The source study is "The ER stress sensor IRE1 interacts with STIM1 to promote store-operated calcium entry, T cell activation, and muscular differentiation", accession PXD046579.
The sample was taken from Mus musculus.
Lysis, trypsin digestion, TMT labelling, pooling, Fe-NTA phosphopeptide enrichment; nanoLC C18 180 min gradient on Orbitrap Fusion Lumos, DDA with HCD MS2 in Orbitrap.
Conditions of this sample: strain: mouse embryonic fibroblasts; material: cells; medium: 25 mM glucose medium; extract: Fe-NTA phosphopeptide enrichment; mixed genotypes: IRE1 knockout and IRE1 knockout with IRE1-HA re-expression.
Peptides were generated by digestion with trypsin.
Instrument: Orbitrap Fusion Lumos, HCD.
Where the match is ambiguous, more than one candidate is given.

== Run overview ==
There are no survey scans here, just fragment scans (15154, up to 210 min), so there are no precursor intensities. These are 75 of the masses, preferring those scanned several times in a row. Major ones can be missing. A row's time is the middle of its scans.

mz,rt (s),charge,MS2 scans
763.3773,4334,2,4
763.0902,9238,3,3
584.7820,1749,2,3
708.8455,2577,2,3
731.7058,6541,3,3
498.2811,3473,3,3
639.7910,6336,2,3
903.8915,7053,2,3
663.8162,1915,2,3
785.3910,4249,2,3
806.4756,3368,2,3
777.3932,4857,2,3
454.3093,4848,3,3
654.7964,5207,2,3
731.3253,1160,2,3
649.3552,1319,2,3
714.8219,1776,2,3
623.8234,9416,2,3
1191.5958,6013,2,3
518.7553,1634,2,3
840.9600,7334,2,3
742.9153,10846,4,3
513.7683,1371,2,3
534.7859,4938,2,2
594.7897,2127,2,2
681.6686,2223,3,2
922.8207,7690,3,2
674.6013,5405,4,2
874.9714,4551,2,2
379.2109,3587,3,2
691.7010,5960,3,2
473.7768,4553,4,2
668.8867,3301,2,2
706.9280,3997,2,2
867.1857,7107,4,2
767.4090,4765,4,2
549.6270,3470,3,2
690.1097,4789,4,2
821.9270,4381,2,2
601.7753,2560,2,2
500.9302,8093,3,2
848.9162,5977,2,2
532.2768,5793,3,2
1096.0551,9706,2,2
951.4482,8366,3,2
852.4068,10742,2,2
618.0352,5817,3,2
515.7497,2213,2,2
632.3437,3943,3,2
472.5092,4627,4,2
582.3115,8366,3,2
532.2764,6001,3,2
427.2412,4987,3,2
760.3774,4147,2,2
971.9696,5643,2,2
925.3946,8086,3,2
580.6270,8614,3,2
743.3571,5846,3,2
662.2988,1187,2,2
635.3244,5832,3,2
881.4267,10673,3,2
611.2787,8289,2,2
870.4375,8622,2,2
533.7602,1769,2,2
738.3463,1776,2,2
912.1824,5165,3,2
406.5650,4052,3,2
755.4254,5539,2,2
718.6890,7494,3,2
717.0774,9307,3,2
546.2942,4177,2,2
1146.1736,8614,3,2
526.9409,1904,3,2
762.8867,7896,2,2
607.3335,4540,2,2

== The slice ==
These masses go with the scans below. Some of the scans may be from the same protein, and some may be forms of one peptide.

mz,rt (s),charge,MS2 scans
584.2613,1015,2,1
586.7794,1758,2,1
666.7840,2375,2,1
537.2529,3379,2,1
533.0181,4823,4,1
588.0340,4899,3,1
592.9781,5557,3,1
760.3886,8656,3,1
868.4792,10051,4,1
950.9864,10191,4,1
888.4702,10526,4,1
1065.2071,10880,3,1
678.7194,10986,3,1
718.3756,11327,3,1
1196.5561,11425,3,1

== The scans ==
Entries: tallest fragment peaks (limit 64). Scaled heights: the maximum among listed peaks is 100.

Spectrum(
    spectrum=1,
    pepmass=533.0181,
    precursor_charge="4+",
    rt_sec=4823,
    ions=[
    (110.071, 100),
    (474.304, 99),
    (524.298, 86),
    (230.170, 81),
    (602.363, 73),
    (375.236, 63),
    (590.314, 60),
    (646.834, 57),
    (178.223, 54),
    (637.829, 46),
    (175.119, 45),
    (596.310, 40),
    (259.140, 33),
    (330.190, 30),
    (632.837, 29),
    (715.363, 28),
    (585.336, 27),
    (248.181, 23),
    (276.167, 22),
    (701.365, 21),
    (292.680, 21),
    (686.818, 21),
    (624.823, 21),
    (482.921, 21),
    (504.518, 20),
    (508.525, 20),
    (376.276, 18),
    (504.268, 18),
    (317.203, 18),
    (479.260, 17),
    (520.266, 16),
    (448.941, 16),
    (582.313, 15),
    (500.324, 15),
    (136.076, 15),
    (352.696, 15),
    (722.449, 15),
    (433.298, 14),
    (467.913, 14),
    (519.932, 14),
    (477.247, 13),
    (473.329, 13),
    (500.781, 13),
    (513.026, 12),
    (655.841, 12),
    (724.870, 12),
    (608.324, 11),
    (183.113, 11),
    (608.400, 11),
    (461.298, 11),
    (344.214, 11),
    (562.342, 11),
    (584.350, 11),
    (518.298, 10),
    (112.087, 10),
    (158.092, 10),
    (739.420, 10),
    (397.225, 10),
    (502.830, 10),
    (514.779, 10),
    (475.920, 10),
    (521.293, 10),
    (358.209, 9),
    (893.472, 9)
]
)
Suggested sequence: [TMT6plex]-SFGS[Phospho]PNRAYTHQVVTR
Probability: 0.98
Other possibilities: none in contention
Source protein: Cyclin-dependent kinase 7 (Cdk7, Q03147)
Marked peaks:
110.07 → imm H
474.30 → y4+
230.17 → whole tag
602.36 → y5+
375.24 → y3+
590.31 → b4-H3PO4+
646.83 → b10-H3PO4++
175.12 → y1+
596.31 → b9-H3PO4++
259.14 → y2-NH3+
715.36 → b11-H3PO4++
585.34 → y5-NH3+
276.17 → y2+
292.68 → y5-H2O++
686.82 → b10-H2O++
508.53 → precursor-H3PO4++++
317.20 → b1+
479.26 → b7-H3PO4++
136.08 → imm Y
584.35 → y5-H2O+
112.09 → imm R-NH3
158.09 → y1-NH3+
739.42 → y6+
514.78 → b8-H3PO4++
521.29 → b3+
358.21 → y3-NH3+

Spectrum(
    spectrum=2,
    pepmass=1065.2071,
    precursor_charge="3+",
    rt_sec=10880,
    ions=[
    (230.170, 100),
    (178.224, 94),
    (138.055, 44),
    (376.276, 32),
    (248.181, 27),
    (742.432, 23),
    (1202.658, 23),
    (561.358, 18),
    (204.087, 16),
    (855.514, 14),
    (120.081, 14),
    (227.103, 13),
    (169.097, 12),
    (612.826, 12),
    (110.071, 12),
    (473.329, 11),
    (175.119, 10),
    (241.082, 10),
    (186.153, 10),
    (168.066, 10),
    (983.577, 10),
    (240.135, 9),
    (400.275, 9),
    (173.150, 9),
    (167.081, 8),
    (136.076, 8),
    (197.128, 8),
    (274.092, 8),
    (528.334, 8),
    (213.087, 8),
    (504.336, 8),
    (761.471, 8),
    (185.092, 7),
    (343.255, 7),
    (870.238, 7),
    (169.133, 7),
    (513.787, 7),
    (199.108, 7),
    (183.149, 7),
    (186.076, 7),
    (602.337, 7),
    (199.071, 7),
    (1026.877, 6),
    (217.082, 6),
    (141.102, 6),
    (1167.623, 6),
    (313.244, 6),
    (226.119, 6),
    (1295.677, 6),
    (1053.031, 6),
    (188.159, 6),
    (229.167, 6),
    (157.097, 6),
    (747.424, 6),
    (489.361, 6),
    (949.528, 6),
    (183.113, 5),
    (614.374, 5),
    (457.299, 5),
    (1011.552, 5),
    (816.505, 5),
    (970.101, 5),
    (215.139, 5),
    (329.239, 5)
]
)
Suggested sequence: [TMT6plex]-GLQVDLQS[Phospho]DGAAAEDIVPSEQSLGQK[TMT6plex]
Probability: 0.90
Other possibilities: none in contention
Source protein: DNA replication licensing factor MCM4 (Mcm4, P49717)
Marked peaks:
230.17 → whole tag
376.28 → y1+
742.43 → b5+
1202.66 → y9+
561.36 → y3+
855.51 → b6+
983.58 → b7+
400.28 → b2+
528.33 → b3+
504.34 → y2+
761.47 → y5+
1167.62 → b9-H3PO4+
1295.68 → b11-H3PO4+

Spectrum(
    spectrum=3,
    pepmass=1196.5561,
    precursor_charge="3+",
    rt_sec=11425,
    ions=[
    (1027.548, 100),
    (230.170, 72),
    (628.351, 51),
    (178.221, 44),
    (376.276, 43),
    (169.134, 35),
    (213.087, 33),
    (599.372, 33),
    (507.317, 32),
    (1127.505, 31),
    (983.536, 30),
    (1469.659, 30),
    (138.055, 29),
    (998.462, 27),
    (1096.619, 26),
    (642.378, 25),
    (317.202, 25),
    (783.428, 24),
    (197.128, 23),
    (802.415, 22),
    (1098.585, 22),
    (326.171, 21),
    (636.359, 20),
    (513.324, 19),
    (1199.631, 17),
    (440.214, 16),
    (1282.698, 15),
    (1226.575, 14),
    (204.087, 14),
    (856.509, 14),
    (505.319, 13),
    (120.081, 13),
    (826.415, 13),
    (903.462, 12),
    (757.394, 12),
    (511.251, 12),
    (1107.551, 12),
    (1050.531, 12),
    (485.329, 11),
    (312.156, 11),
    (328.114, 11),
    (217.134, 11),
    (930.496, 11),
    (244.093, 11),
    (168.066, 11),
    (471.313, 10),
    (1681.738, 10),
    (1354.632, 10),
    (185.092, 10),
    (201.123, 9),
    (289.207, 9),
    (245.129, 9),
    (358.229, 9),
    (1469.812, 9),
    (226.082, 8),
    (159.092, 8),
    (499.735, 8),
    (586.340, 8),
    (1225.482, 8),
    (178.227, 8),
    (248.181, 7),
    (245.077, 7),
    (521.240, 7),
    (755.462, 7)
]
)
Suggested sequence: [TMT6plex]-SPVDES[Phospho]GDEVQDPDVPVENATAPFFEMK[TMT6plex]
Probability: 0.99
Other possibilities: none in contention
Source protein: Palladin (Palld, Q9ET54)
Marked peaks:
1027.55 → y6+
230.17 → whole tag
628.35 → b4+
376.28 → y1+
169.13 → int. PV-CO
213.09 → int. DP
507.32 → y2+
1127.51 → b9-H3PO4+
1469.66 → b12-H3PO4+
998.46 → b8-H3PO4+
317.20 → b1+
783.43 → y4+
197.13 → int. PV
1098.59 → y7+
326.17 → int. PVE
636.36 → y3+
513.32 → b3+
1199.63 → y8+
440.21 → int. VQDP
1226.58 → b10-H3PO4+
120.08 → imm F
826.42 → b6-H3PO4+
757.39 → b5+
511.25 → int. PVENA
485.33 → a3+
312.16 → int. PVD
328.11 → int. DPD
217.13 → int. PF-CO
930.50 → y5+
244.09 → int. QD
1681.74 → b14-H3PO4+
1354.63 → b11-H3PO4+
185.09 → int. DP-CO
289.21 → a1+
245.13 → int. PF
1225.48 → b9+
245.08 → int. DE
521.24 → int. PFFE
Apparently also in the isolation window: [TMT6plex]-INETDTFGPGDDDEIQFDDIGDDDEDIDDI, 3+, precursor 1196.51. Ions: b3+ 586.34, b5+ 802.42, b6+ 903.46, b7+ 1050.53, b8+ 1107.55

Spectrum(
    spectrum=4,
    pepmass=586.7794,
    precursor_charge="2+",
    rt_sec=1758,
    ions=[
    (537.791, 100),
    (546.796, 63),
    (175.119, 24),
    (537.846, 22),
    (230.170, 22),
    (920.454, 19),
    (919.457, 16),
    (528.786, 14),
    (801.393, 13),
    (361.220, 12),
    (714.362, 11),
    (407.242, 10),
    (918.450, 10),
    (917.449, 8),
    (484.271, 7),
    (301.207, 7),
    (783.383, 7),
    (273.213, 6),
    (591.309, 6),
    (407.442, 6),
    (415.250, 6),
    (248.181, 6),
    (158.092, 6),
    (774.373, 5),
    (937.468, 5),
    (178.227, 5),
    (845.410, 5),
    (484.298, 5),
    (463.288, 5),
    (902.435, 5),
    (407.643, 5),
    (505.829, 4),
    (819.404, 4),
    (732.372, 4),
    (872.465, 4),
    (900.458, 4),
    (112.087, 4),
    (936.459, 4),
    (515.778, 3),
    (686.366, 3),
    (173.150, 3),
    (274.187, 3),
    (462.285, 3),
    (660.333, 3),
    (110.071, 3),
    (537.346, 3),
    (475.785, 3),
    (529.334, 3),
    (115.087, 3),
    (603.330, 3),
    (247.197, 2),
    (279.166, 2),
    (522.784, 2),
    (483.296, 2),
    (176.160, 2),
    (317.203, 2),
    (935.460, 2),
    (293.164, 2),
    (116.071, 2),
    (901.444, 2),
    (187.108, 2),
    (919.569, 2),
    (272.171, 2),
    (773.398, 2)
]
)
Suggested sequence: [TMT6plex]-ANS[Phospho]TESVR
Probability: 0.98
Other possibilities: none in contention
Source protein: Neogenin (Neo1, P97798)
Marked peaks:
537.79 → precursor-H3PO4++
175.12 → y1+
230.17 → whole tag
801.39 → b6-H3PO4+
361.22 → y3+
714.36 → b5-H3PO4+
484.27 → b3-H3PO4+
301.21 → b1+
273.21 → a1+
591.31 → y5+
415.25 → b2+
158.09 → y1-NH3+
774.37 → y7-H3PO4+
900.46 → b7-H3PO4+
112.09 → imm R-NH3
274.19 → y2+
660.33 → y6-H3PO4+

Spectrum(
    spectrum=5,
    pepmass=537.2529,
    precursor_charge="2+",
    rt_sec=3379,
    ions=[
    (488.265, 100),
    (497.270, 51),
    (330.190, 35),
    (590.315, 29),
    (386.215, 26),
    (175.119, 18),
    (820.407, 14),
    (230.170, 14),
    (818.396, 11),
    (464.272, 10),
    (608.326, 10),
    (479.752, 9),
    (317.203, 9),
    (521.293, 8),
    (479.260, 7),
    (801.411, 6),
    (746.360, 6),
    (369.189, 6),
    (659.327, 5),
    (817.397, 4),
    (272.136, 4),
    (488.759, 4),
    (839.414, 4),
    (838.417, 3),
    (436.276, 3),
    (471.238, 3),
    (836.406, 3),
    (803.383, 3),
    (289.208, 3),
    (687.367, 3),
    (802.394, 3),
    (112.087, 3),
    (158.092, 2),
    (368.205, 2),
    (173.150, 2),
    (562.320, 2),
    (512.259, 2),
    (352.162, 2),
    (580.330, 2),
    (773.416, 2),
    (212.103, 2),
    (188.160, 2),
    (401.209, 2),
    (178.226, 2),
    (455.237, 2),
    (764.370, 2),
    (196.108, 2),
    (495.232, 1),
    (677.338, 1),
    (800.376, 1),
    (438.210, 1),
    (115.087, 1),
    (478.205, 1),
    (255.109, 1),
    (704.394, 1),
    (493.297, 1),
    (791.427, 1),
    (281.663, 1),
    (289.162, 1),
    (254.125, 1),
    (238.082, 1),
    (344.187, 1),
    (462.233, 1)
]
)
Against scan 1, this peptide measures about 1055.55 Da lighter. Shared peaks include scan 1's b1+, b3+ and y1+.
Suggested sequence: [TMT6plex]-SFGS[Phospho]PNR
Probability: 0.99
Other possibilities: none in contention
Source protein: Cyclin-dependent kinase 7 (Cdk7, Q03147)
Marked peaks:
488.27 → precursor-H3PO4++
590.32 → b4-H3PO4+
386.22 → y3+
175.12 → y1+
230.17 → whole tag
464.27 → b2+
317.20 → b1+
521.29 → b3+
801.41 → b6-H3PO4+
369.19 → y3-NH3+
659.33 → y6-H3PO4+
272.14 → y2-NH3+
436.28 → a2+
289.21 → a1+
687.37 → b5-H3PO4+
112.09 → imm R-NH3
158.09 → y1-NH3+
368.21 → y3-H2O+
512.26 → y5-H3PO4+
212.10 → int. PN
455.24 → y4-H3PO4+
493.30 → a3+
289.16 → y2+

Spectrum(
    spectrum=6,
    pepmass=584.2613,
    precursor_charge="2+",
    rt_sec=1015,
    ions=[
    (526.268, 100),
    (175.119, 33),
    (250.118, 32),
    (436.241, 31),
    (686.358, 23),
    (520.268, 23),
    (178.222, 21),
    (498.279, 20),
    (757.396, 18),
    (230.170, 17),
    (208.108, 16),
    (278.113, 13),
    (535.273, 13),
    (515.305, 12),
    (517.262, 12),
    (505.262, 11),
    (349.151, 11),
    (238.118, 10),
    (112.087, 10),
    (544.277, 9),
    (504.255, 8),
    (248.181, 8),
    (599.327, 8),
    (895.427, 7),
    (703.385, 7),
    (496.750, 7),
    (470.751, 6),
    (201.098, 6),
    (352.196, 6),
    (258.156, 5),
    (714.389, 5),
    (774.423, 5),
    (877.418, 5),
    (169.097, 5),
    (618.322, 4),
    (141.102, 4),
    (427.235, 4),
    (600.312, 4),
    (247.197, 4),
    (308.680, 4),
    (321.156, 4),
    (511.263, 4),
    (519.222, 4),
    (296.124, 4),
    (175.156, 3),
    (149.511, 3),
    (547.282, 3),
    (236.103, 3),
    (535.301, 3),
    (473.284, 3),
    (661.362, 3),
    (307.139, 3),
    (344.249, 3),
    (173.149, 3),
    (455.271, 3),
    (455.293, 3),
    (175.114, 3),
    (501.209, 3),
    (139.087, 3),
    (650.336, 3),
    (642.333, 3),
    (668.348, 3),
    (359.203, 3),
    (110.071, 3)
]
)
Suggested sequence: [Acetyl]-SS[Phospho]PASTPSRR
Probability: 0.95
Other possibilities: none in contention
Source protein: DNA replication licensing factor MCM4 (Mcm4, P49717)
Marked peaks:
175.12 → y1+
436.24 → y8++
686.36 → y6-NH3+
498.28 → y4-NH3+
757.40 → y7-NH3+
535.27 → precursor-H3PO4++
515.31 → y4+
112.09 → imm R-NH3
599.33 → y5-NH3+
895.43 → b9-H3PO4+
703.39 → y6+
470.75 → y9-H3PO4++
352.20 → y6++
774.42 → y7+
427.24 → y8-H2O++
308.68 → y5++
296.12 → b3-H3PO4+

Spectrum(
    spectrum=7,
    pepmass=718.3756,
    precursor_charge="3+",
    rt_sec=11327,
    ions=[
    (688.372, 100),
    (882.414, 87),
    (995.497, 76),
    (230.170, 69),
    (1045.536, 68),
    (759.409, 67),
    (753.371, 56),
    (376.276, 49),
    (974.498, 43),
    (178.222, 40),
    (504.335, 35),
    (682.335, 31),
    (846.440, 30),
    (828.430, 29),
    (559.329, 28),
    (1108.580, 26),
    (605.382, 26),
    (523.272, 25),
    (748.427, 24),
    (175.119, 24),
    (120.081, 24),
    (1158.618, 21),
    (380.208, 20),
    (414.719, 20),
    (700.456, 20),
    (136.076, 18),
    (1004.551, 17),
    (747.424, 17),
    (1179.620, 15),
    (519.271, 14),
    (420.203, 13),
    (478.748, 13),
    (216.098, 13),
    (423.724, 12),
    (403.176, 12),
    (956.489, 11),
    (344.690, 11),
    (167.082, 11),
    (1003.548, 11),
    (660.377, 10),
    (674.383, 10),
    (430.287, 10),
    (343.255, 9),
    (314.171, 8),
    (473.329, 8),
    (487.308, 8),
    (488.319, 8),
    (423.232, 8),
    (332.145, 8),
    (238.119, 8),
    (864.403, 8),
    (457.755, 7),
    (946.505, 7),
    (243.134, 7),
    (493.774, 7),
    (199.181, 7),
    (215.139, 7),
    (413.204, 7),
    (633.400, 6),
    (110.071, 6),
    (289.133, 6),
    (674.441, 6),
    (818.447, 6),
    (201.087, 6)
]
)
Suggested sequence: [TMT6plex]-LSEEASQALIEAYVNMR
Probability: 0.99
Other possibilities: none in contention
Source protein: DNA replication licensing factor MCM4 (Mcm4, P49717)
Marked peaks:
688.37 → b4+
882.41 → y7+
995.50 → y8+
230.17 → whole tag
1045.54 → b8+
759.41 → b5+
753.37 → y6+
974.50 → b7+
682.34 → y5+
846.44 → b6+
828.43 → b6-H2O+
559.33 → b3+
1108.58 → y9+
175.12 → y1+
1158.62 → b9+
136.08 → imm Y
1179.62 → y10+
519.27 → y4+
420.20 → y3+
216.10 → int. SQ
403.18 → y3-NH3+
956.49 → b7-H2O+
660.38 → a4+
430.29 → b2+
343.26 → b1+
314.17 → int. IEA
864.40 → y7-H2O+
946.51 → a7+
243.13 → int. IE
215.14 → int. IE-CO
289.13 → y2-NH3+
818.45 → a6+
201.09 → int. EA

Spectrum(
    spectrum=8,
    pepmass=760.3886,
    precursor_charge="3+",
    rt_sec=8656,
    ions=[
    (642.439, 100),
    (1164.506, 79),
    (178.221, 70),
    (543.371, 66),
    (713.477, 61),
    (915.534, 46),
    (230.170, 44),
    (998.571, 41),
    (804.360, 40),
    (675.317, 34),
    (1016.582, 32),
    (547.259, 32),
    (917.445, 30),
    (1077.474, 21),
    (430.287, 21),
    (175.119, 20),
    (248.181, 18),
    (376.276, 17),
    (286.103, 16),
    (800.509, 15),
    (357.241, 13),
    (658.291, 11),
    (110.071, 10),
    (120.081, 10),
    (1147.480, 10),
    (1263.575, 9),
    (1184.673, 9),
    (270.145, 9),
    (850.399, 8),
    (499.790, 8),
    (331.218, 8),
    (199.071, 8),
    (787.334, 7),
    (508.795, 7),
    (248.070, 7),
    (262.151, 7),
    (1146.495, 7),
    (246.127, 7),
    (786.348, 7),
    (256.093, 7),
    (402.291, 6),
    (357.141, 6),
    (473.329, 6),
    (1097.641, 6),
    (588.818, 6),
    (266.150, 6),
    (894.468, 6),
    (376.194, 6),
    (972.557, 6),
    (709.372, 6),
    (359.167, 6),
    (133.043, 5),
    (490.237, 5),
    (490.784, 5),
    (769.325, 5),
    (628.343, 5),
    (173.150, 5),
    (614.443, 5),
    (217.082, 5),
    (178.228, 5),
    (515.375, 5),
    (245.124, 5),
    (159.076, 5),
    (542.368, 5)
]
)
Suggested sequence: [TMT6plex]-TVLVASDTVSC[Carbamidomethyl]LEQGNNSR
Probability: 0.99
Other possibilities: none in contention
Source protein: Chromosome-associated kinesin KIF4 (Kif4, P33174)
Marked peaks:
642.44 → b4+
1164.51 → y10+
543.37 → b3+
713.48 → b5+
915.53 → b7+
230.17 → whole tag
998.57 → b8-H2O+
804.36 → y7+
675.32 → y6+
1016.58 → b8+
547.26 → y5+
917.45 → y8+
1077.47 → y9+
430.29 → b2+
175.12 → y1+
800.51 → b6+
658.29 → y6-NH3+
1147.48 → y10-NH3+
1263.58 → y11+
1184.67 → b10-H2O+
331.22 → b1+
199.07 → int. DT-H2O
787.33 → y7-NH3+
248.07 → int. SC[Carbamidomethyl]
262.15 → y2+
1146.50 → y10-H2O+
786.35 → y7-H2O+
402.29 → a2+
1097.64 → b9-H2O+
376.19 → y3+
359.17 → y3-NH3+
133.04 → imm C(cam)
490.24 → y4+
614.44 → a4+
217.08 → int. DT
515.38 → a3+
245.12 → y2-NH3+
159.08 → int. AS

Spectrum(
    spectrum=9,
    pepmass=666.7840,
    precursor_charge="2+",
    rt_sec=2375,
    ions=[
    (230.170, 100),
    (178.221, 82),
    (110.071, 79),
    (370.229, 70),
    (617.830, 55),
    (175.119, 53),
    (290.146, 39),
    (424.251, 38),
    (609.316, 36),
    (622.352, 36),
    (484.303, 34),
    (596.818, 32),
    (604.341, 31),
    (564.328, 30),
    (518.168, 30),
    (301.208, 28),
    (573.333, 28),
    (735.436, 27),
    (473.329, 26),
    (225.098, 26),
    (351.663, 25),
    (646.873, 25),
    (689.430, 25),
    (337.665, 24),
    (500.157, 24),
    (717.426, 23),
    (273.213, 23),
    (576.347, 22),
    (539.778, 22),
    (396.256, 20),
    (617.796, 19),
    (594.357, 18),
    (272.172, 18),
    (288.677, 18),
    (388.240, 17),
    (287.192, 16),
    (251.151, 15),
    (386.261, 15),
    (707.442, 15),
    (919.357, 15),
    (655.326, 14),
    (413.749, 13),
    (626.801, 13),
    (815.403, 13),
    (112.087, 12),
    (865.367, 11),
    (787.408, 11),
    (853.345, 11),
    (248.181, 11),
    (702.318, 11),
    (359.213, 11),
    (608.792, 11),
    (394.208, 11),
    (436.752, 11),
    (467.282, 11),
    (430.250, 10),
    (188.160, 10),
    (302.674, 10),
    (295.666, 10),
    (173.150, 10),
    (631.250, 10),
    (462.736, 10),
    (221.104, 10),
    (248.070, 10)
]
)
Suggested sequence: [TMT6plex]-AS[Phospho]PHLHSC[Carbamidomethyl]D
Probability: 0.99
Other possibilities: none in contention
Source protein: Ceramide synthase 5 (Cers5, Q9D6K9)
Marked peaks:
230.17 → whole tag
110.07 → imm H
370.23 → b2-H3PO4+
604.34 → b4-H3PO4+
518.17 → y4+
301.21 → b1+
351.66 → b4++
500.16 → y4-H2O+
717.43 → b5-H3PO4+
273.21 → a1+
617.80 → precursor-H3PO4++
815.40 → b5+
865.37 → y7+
787.41 → a5+
702.32 → b4+
359.21 → b5-H3PO4++
467.28 → b3-H3PO4+
302.67 → b4-H3PO4++
631.25 → y5+

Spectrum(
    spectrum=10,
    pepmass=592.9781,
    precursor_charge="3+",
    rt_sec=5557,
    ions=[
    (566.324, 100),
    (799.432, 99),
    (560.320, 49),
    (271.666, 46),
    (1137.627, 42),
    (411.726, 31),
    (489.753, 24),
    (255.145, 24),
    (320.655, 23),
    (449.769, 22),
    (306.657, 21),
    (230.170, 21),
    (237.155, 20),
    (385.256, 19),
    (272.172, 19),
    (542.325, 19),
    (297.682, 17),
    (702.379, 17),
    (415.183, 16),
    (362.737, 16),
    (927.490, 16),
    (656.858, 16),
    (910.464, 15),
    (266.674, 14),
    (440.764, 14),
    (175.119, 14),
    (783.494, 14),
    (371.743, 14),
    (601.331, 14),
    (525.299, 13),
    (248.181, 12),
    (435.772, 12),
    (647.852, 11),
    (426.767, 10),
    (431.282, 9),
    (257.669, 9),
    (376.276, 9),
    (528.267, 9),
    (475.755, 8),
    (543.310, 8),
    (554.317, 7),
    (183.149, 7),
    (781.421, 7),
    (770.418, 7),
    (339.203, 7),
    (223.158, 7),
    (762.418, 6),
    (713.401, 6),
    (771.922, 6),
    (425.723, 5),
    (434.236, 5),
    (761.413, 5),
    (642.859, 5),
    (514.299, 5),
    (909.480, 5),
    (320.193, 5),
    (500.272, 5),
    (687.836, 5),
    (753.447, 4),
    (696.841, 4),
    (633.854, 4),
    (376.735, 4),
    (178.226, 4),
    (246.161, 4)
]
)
Suggested sequence: [TMT6plex]-SRS[Phospho]PLQPTSEIPR
Probability: 0.98
Other possibilities: none in contention
Source protein: E3 ubiquitin-protein ligase RLIM (Rlim, Q9WTV7)
Marked peaks:
799.43 → y7+
560.32 → precursor-H3PO4+++
271.67 → b3-H3PO4++
1137.63 → y10+
489.75 → b6++
255.15 → y2-NH3+
320.66 → b3++
230.17 → whole tag
237.16 → b2++
385.26 → y3+
272.17 → y2+
542.33 → b3-H3PO4+
702.38 → y6+
415.18 → int. PTSE
927.49 → y8+
910.46 → y8-NH3+
440.76 → b6-H3PO4++
175.12 → y1+
601.33 → y5+
647.85 → b10-H3PO4++
528.27 → int. PTSEI
781.42 → y7-H2O+
339.20 → int. PLQ
425.72 → b5++
514.30 → y4+
909.48 → y8-H2O+
320.19 → b4-H3PO4++
687.84 → b10-H2O++
696.84 → b10++
376.74 → b5-H3PO4++

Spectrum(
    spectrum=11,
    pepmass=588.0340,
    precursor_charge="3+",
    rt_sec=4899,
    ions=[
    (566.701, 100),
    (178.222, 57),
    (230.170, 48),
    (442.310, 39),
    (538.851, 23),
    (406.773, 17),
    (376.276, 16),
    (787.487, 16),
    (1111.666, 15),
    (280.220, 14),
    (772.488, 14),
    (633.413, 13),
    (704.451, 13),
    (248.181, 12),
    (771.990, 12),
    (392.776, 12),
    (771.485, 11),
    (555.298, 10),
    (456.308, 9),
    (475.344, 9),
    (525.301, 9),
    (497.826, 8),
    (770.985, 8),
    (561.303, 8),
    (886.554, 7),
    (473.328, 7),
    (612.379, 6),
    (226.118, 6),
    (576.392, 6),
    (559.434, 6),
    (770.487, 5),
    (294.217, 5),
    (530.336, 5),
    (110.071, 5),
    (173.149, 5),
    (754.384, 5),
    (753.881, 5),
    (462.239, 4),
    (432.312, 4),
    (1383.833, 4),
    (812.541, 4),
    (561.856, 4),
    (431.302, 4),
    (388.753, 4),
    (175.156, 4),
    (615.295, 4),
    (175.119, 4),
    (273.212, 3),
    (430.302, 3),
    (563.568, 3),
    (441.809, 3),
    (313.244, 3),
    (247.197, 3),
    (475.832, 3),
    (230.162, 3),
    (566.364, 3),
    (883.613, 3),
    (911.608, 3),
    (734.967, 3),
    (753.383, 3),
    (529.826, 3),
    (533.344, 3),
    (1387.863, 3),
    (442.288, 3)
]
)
Suggested sequence: [TMT6plex]-K[TMT6plex]PQVM[Oxidation]AGTVK[TMT6plex]
Probability: 0.99
Other possibilities: none in contention
Source protein: Pescadillo homolog (Pes1, Q9EQ61)
Marked peaks:
566.70 → precursor-CH4SO+++
230.17 → whole tag
406.77 → b3++
376.28 → y1+
787.49 → y6-CH4SO+
1111.67 → b6-H2O+
633.41 → y4+
704.45 → y5+
456.31 → b4++
475.34 → y2+
886.55 → y7-CH4SO+
576.39 → y3+
559.43 → a1+
294.22 → b1++
812.54 → b3+
883.61 → a4+
911.61 → b4+
529.83 → b5++

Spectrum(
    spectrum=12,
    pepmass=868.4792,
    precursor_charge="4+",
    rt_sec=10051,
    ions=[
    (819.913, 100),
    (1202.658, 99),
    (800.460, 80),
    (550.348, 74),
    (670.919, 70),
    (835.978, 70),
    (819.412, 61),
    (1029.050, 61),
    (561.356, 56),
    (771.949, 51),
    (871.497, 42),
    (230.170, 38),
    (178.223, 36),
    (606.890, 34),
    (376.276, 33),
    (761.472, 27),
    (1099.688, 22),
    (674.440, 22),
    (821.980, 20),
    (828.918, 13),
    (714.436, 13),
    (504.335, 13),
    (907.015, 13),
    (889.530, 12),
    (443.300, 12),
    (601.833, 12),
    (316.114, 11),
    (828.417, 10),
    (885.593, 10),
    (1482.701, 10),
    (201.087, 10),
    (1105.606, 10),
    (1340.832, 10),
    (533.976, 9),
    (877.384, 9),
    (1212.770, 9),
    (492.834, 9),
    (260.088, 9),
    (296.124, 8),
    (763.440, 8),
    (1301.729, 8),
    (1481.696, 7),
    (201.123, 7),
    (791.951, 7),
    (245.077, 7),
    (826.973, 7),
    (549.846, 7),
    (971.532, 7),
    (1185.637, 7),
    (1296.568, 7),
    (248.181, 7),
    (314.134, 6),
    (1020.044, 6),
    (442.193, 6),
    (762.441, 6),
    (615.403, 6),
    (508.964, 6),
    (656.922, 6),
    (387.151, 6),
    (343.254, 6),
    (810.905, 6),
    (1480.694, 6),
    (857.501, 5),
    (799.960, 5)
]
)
Compared with scan 2, this peptide measures about 277.29 Da heavier. The peaks in common include scan 2's y1+, y2+, y3+, y5+ and y9+.
Suggested sequence: [TMT6plex]-K[TMT6plex]GLQVDLQSDGAAAEDIVPSEQSLGQK[TMT6plex]
Probability: 0.99
Other possibilities: none in contention
Source protein: DNA replication licensing factor MCM4 (Mcm4, P49717)
Marked peaks:
1202.66 → y9+
800.46 → b11++
550.35 → b6++
670.92 → b8++
835.98 → b12++
1029.05 → b16++
561.36 → y3+
771.95 → b10++
871.50 → b13++
230.17 → whole tag
606.89 → b7++
376.28 → y1+
761.47 → y5+
1099.69 → b6+
674.44 → y4+
714.44 → b9++
504.34 → y2+
907.02 → b14++
889.53 → y6+
443.30 → b4++
601.83 → y9++
316.11 → int. AED
885.59 → b4+
201.09 → int. AE
1105.61 → y8+
1340.83 → b8+
1212.77 → b7+
492.83 → b5++
260.09 → int. SDG
296.12 → int. PSE-H2O
763.44 → b10-NH3++
1301.73 → y10+
201.12 → int. SL
791.95 → b11-NH3++
245.08 → int. ED
826.97 → b12-H2O++
971.53 → b15++
1185.64 → y9-NH3+
314.13 → int. PSE
1020.04 → b16-H2O++
442.19 → int. PSEQ
387.15 → int. AAED

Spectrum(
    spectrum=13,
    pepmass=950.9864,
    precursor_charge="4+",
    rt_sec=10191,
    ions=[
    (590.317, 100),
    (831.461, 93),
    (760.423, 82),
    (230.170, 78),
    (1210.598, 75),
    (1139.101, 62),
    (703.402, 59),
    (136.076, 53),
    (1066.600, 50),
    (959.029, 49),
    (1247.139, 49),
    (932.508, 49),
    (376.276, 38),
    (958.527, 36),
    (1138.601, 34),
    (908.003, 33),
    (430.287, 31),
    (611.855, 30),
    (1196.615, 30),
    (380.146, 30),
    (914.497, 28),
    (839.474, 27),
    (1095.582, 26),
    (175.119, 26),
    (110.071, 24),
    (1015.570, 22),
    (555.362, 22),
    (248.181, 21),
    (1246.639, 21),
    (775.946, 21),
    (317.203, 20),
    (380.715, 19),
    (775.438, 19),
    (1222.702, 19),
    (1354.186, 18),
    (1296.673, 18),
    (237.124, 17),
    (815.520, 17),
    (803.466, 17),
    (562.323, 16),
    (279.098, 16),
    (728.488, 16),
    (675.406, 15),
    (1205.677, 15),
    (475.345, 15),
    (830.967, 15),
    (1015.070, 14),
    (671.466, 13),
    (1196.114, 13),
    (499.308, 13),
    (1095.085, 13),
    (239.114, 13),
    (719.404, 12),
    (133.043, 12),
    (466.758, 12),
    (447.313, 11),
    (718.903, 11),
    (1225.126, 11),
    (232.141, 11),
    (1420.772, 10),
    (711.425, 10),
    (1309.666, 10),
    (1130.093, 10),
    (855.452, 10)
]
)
Suggested sequence: [TMT6plex]-SLC[Carbamidomethyl]IGATYDVTDSC[Carbamidomethyl]ITHQIVDRPGQQTPIIGR
Probability: 0.99
Other possibilities: none in contention
Source protein: Pescadillo homolog (Pes1, Q9EQ61)
Marked peaks:
590.32 → b3+
831.46 → b6+
760.42 → b5+
230.17 → whole tag
1210.60 → b9+
1139.10 → y20++ 13C
703.40 → b4+
136.08 → imm Y
1066.60 → y10+
959.03 → y17++ 13C
1247.14 → y22++ 13C
932.51 → b7+
958.53 → y17++
1138.60 → y20++
908.00 → y16++
430.29 → b2+
611.86 → y11++
1196.62 → y21++ 13C
380.15 → int. TYD
914.50 → b7-H2O+
839.47 → y15++
1095.58 → b8+
175.12 → y1+
110.07 → imm H
1015.57 → y18++ 13C
555.36 → y5+
1246.64 → y22++
775.95 → y14++ 13C
317.20 → b1+
775.44 → y14++
1222.70 → y11+
803.47 → a6+
562.32 → a3+
279.10 → int. YD
675.41 → a4+
1205.68 → y11-NH3+
830.97 → y15-NH3++
1015.07 → y18++
1196.11 → y21++
1095.09 → y19++
239.11 → int. TH
719.40 → y13++ 13C
133.04 → imm C(cam)
718.90 → y13++
232.14 → y2+
1309.67 → b10+
1130.09 → y20-NH3++

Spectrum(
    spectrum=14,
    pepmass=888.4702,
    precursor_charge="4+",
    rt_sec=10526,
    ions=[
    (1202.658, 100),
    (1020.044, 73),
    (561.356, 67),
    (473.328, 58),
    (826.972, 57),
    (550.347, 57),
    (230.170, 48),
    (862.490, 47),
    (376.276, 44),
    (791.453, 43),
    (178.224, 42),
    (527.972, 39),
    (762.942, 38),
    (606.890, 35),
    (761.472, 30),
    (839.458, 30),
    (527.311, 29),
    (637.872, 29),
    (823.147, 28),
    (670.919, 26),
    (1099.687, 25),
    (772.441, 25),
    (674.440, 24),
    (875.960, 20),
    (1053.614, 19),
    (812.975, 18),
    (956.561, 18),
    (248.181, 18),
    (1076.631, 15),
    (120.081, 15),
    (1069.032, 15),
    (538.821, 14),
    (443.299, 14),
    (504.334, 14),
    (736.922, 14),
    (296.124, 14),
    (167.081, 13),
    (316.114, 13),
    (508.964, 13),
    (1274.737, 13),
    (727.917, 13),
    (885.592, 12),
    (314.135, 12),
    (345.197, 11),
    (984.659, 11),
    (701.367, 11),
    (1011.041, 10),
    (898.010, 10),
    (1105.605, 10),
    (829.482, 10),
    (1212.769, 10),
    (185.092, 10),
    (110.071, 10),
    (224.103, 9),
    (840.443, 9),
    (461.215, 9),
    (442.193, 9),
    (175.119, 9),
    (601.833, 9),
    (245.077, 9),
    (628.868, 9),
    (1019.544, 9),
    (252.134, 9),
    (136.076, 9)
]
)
Compared with scan 12, this peptide measures about 79.96 Da heavier. The peaks in common include that scan's y1+, y2+, y3+, y4+, y5+, y8+, y9+ and y9++. Moved by the same mass, divided by the ion's charge: that scan's b11++ to 840.44, b12++ to 875.96, b16++ to 1069.03.
Suggested sequence: [TMT6plex]-K[TMT6plex]GLQVDLQS[Phospho]DGAAAEDIVPSEQSLGQK[TMT6plex]
Probability: 0.99
Other possibilities: none in contention
Source protein: DNA replication licensing factor MCM4 (Mcm4, P49717)
Marked peaks:
1202.66 → y9+
1020.04 → b16-H3PO4++
561.36 → y3+
826.97 → b12-H3PO4++
550.35 → b6++
230.17 → whole tag
862.49 → b13-H3PO4++
376.28 → y1+
791.45 → b11-H3PO4++
762.94 → b10-H3PO4++
606.89 → b7++
761.47 → y5+
670.92 → b8++
1099.69 → b6+
674.44 → y4+
875.96 → b12++
1069.03 → b16++
443.30 → b4++
504.33 → y2+
296.12 → int. PSE-H2O
167.08 → int. PS-H2O
316.11 → int. AED
885.59 → b4+
314.14 → int. PSE
984.66 → b5+
898.01 → b14-H3PO4++
1105.61 → y8+
1212.77 → b7+
185.09 → int. PS
840.44 → b11++
442.19 → int. PSEQ
601.83 → y9++
245.08 → int. ED

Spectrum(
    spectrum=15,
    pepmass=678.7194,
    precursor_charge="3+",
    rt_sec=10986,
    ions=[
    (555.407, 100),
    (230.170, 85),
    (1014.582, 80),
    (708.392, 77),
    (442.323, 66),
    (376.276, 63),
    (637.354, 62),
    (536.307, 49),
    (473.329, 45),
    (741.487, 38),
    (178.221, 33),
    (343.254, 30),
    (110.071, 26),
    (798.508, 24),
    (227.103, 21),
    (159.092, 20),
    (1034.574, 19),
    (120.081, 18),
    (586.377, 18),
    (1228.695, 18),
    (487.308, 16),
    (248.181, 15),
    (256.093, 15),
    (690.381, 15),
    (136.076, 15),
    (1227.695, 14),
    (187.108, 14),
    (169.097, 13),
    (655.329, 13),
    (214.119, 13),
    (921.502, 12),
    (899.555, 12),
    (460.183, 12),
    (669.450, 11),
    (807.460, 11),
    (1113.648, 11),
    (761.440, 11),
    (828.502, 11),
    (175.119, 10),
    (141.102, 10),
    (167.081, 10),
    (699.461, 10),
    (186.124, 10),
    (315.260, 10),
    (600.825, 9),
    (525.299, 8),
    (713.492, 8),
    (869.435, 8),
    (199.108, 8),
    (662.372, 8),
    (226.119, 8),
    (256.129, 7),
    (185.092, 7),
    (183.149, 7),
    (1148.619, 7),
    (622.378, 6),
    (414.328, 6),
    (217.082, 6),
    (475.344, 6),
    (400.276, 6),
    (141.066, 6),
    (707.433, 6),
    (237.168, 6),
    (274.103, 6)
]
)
Suggested sequence: [TMT6plex]-LVIWGTDVNVATC[Carbamidomethyl]K[TMT6plex]
Probability: 0.99
Other possibilities: none in contention
Source protein: DNA replication licensing factor MCM4 (Mcm4, P49717)
Marked peaks:
555.41 → b3+
230.17 → whole tag
1014.58 → b7+
708.39 → y4+
442.32 → b2+
376.28 → y1+
637.35 → y3+
536.31 → y2+
741.49 → b4+
343.25 → b1+
798.51 → b5+
159.09 → imm W
1228.70 → b9+ 13C
256.09 → int. GTD-H2O
690.38 → y4-H2O+
1227.70 → b9+
214.12 → int. VN
921.50 → y6+
899.56 → b6+
460.18 → int. WGTD
807.46 → y5+
1113.65 → b8+
186.12 → int. VN-CO
315.26 → a1+
713.49 → a4+
414.33 → a2+
217.08 → int. TD
274.10 → int. GTD

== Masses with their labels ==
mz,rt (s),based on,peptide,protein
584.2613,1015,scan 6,[Acetyl]-SS[Phospho]PASTPSRR,Mcm4
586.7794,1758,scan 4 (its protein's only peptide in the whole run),[TMT6plex]-ANS[Phospho]TESVR,Neo1 (rests on one peptide)
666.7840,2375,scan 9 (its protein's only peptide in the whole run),[TMT6plex]-AS[Phospho]PHLHSC[Carbamidomethyl]D,Cers5 (rests on one peptide)
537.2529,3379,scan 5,[TMT6plex]-SFGS[Phospho]PNR,Cdk7
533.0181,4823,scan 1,[TMT6plex]-SFGS[Phospho]PNRAYTHQVVTR,Cdk7
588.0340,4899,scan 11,[TMT6plex]-K[TMT6plex]PQVM[Oxidation]AGTVK[TMT6plex],Pes1
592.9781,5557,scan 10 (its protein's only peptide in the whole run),[TMT6plex]-SRS[Phospho]PLQPTSEIPR,Rlim (rests on one peptide)
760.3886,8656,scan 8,[TMT6plex]-TVLVASDTVSC[Carbamidomethyl]LEQGNNSR,Kif4
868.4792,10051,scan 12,[TMT6plex]-K[TMT6plex]GLQVDLQSDGAAAEDIVPSEQSLGQK[TMT6plex],Mcm4
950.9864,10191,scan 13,[TMT6plex]-SLC[Carbamidomethyl]IGATYDVTDSC[Carbamidomethyl]ITHQIVDRPGQQTPIIGR,Pes1
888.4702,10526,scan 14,[TMT6plex]-K[TMT6plex]GLQVDLQS[Phospho]DGAAAEDIVPSEQSLGQK[TMT6plex],Mcm4
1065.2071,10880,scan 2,[TMT6plex]-GLQVDLQS[Phospho]DGAAAEDIVPSEQSLGQK[TMT6plex],Mcm4
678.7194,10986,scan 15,[TMT6plex]-LVIWGTDVNVATC[Carbamidomethyl]K[TMT6plex],Mcm4
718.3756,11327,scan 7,[TMT6plex]-LSEEASQALIEAYVNMR,Mcm4
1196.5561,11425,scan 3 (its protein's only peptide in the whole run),[TMT6plex]-SPVDES[Phospho]GDEVQDPDVPVENATAPFFEMK[TMT6plex],Palld (rests on one peptide)

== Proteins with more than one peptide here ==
- Scans 1 and 5: 2 peptides of Cyclin-dependent kinase 7 (Cdk7, Q03147). These scans cover residues 161-176 of its 346 residues.
- Scans 2, 6, 7, 12, 14 and 15: 5 peptides of DNA replication licensing factor MCM4 (Mcm4, P49717). These scans cover residues 2-11, 122-162 and 701-717 of its 862 residues.
- Scans 11 and 13: 2 peptides of Pescadillo homolog (Pes1, Q9EQ61). These scans cover residues 358-389 and 504-513 of its 584 residues.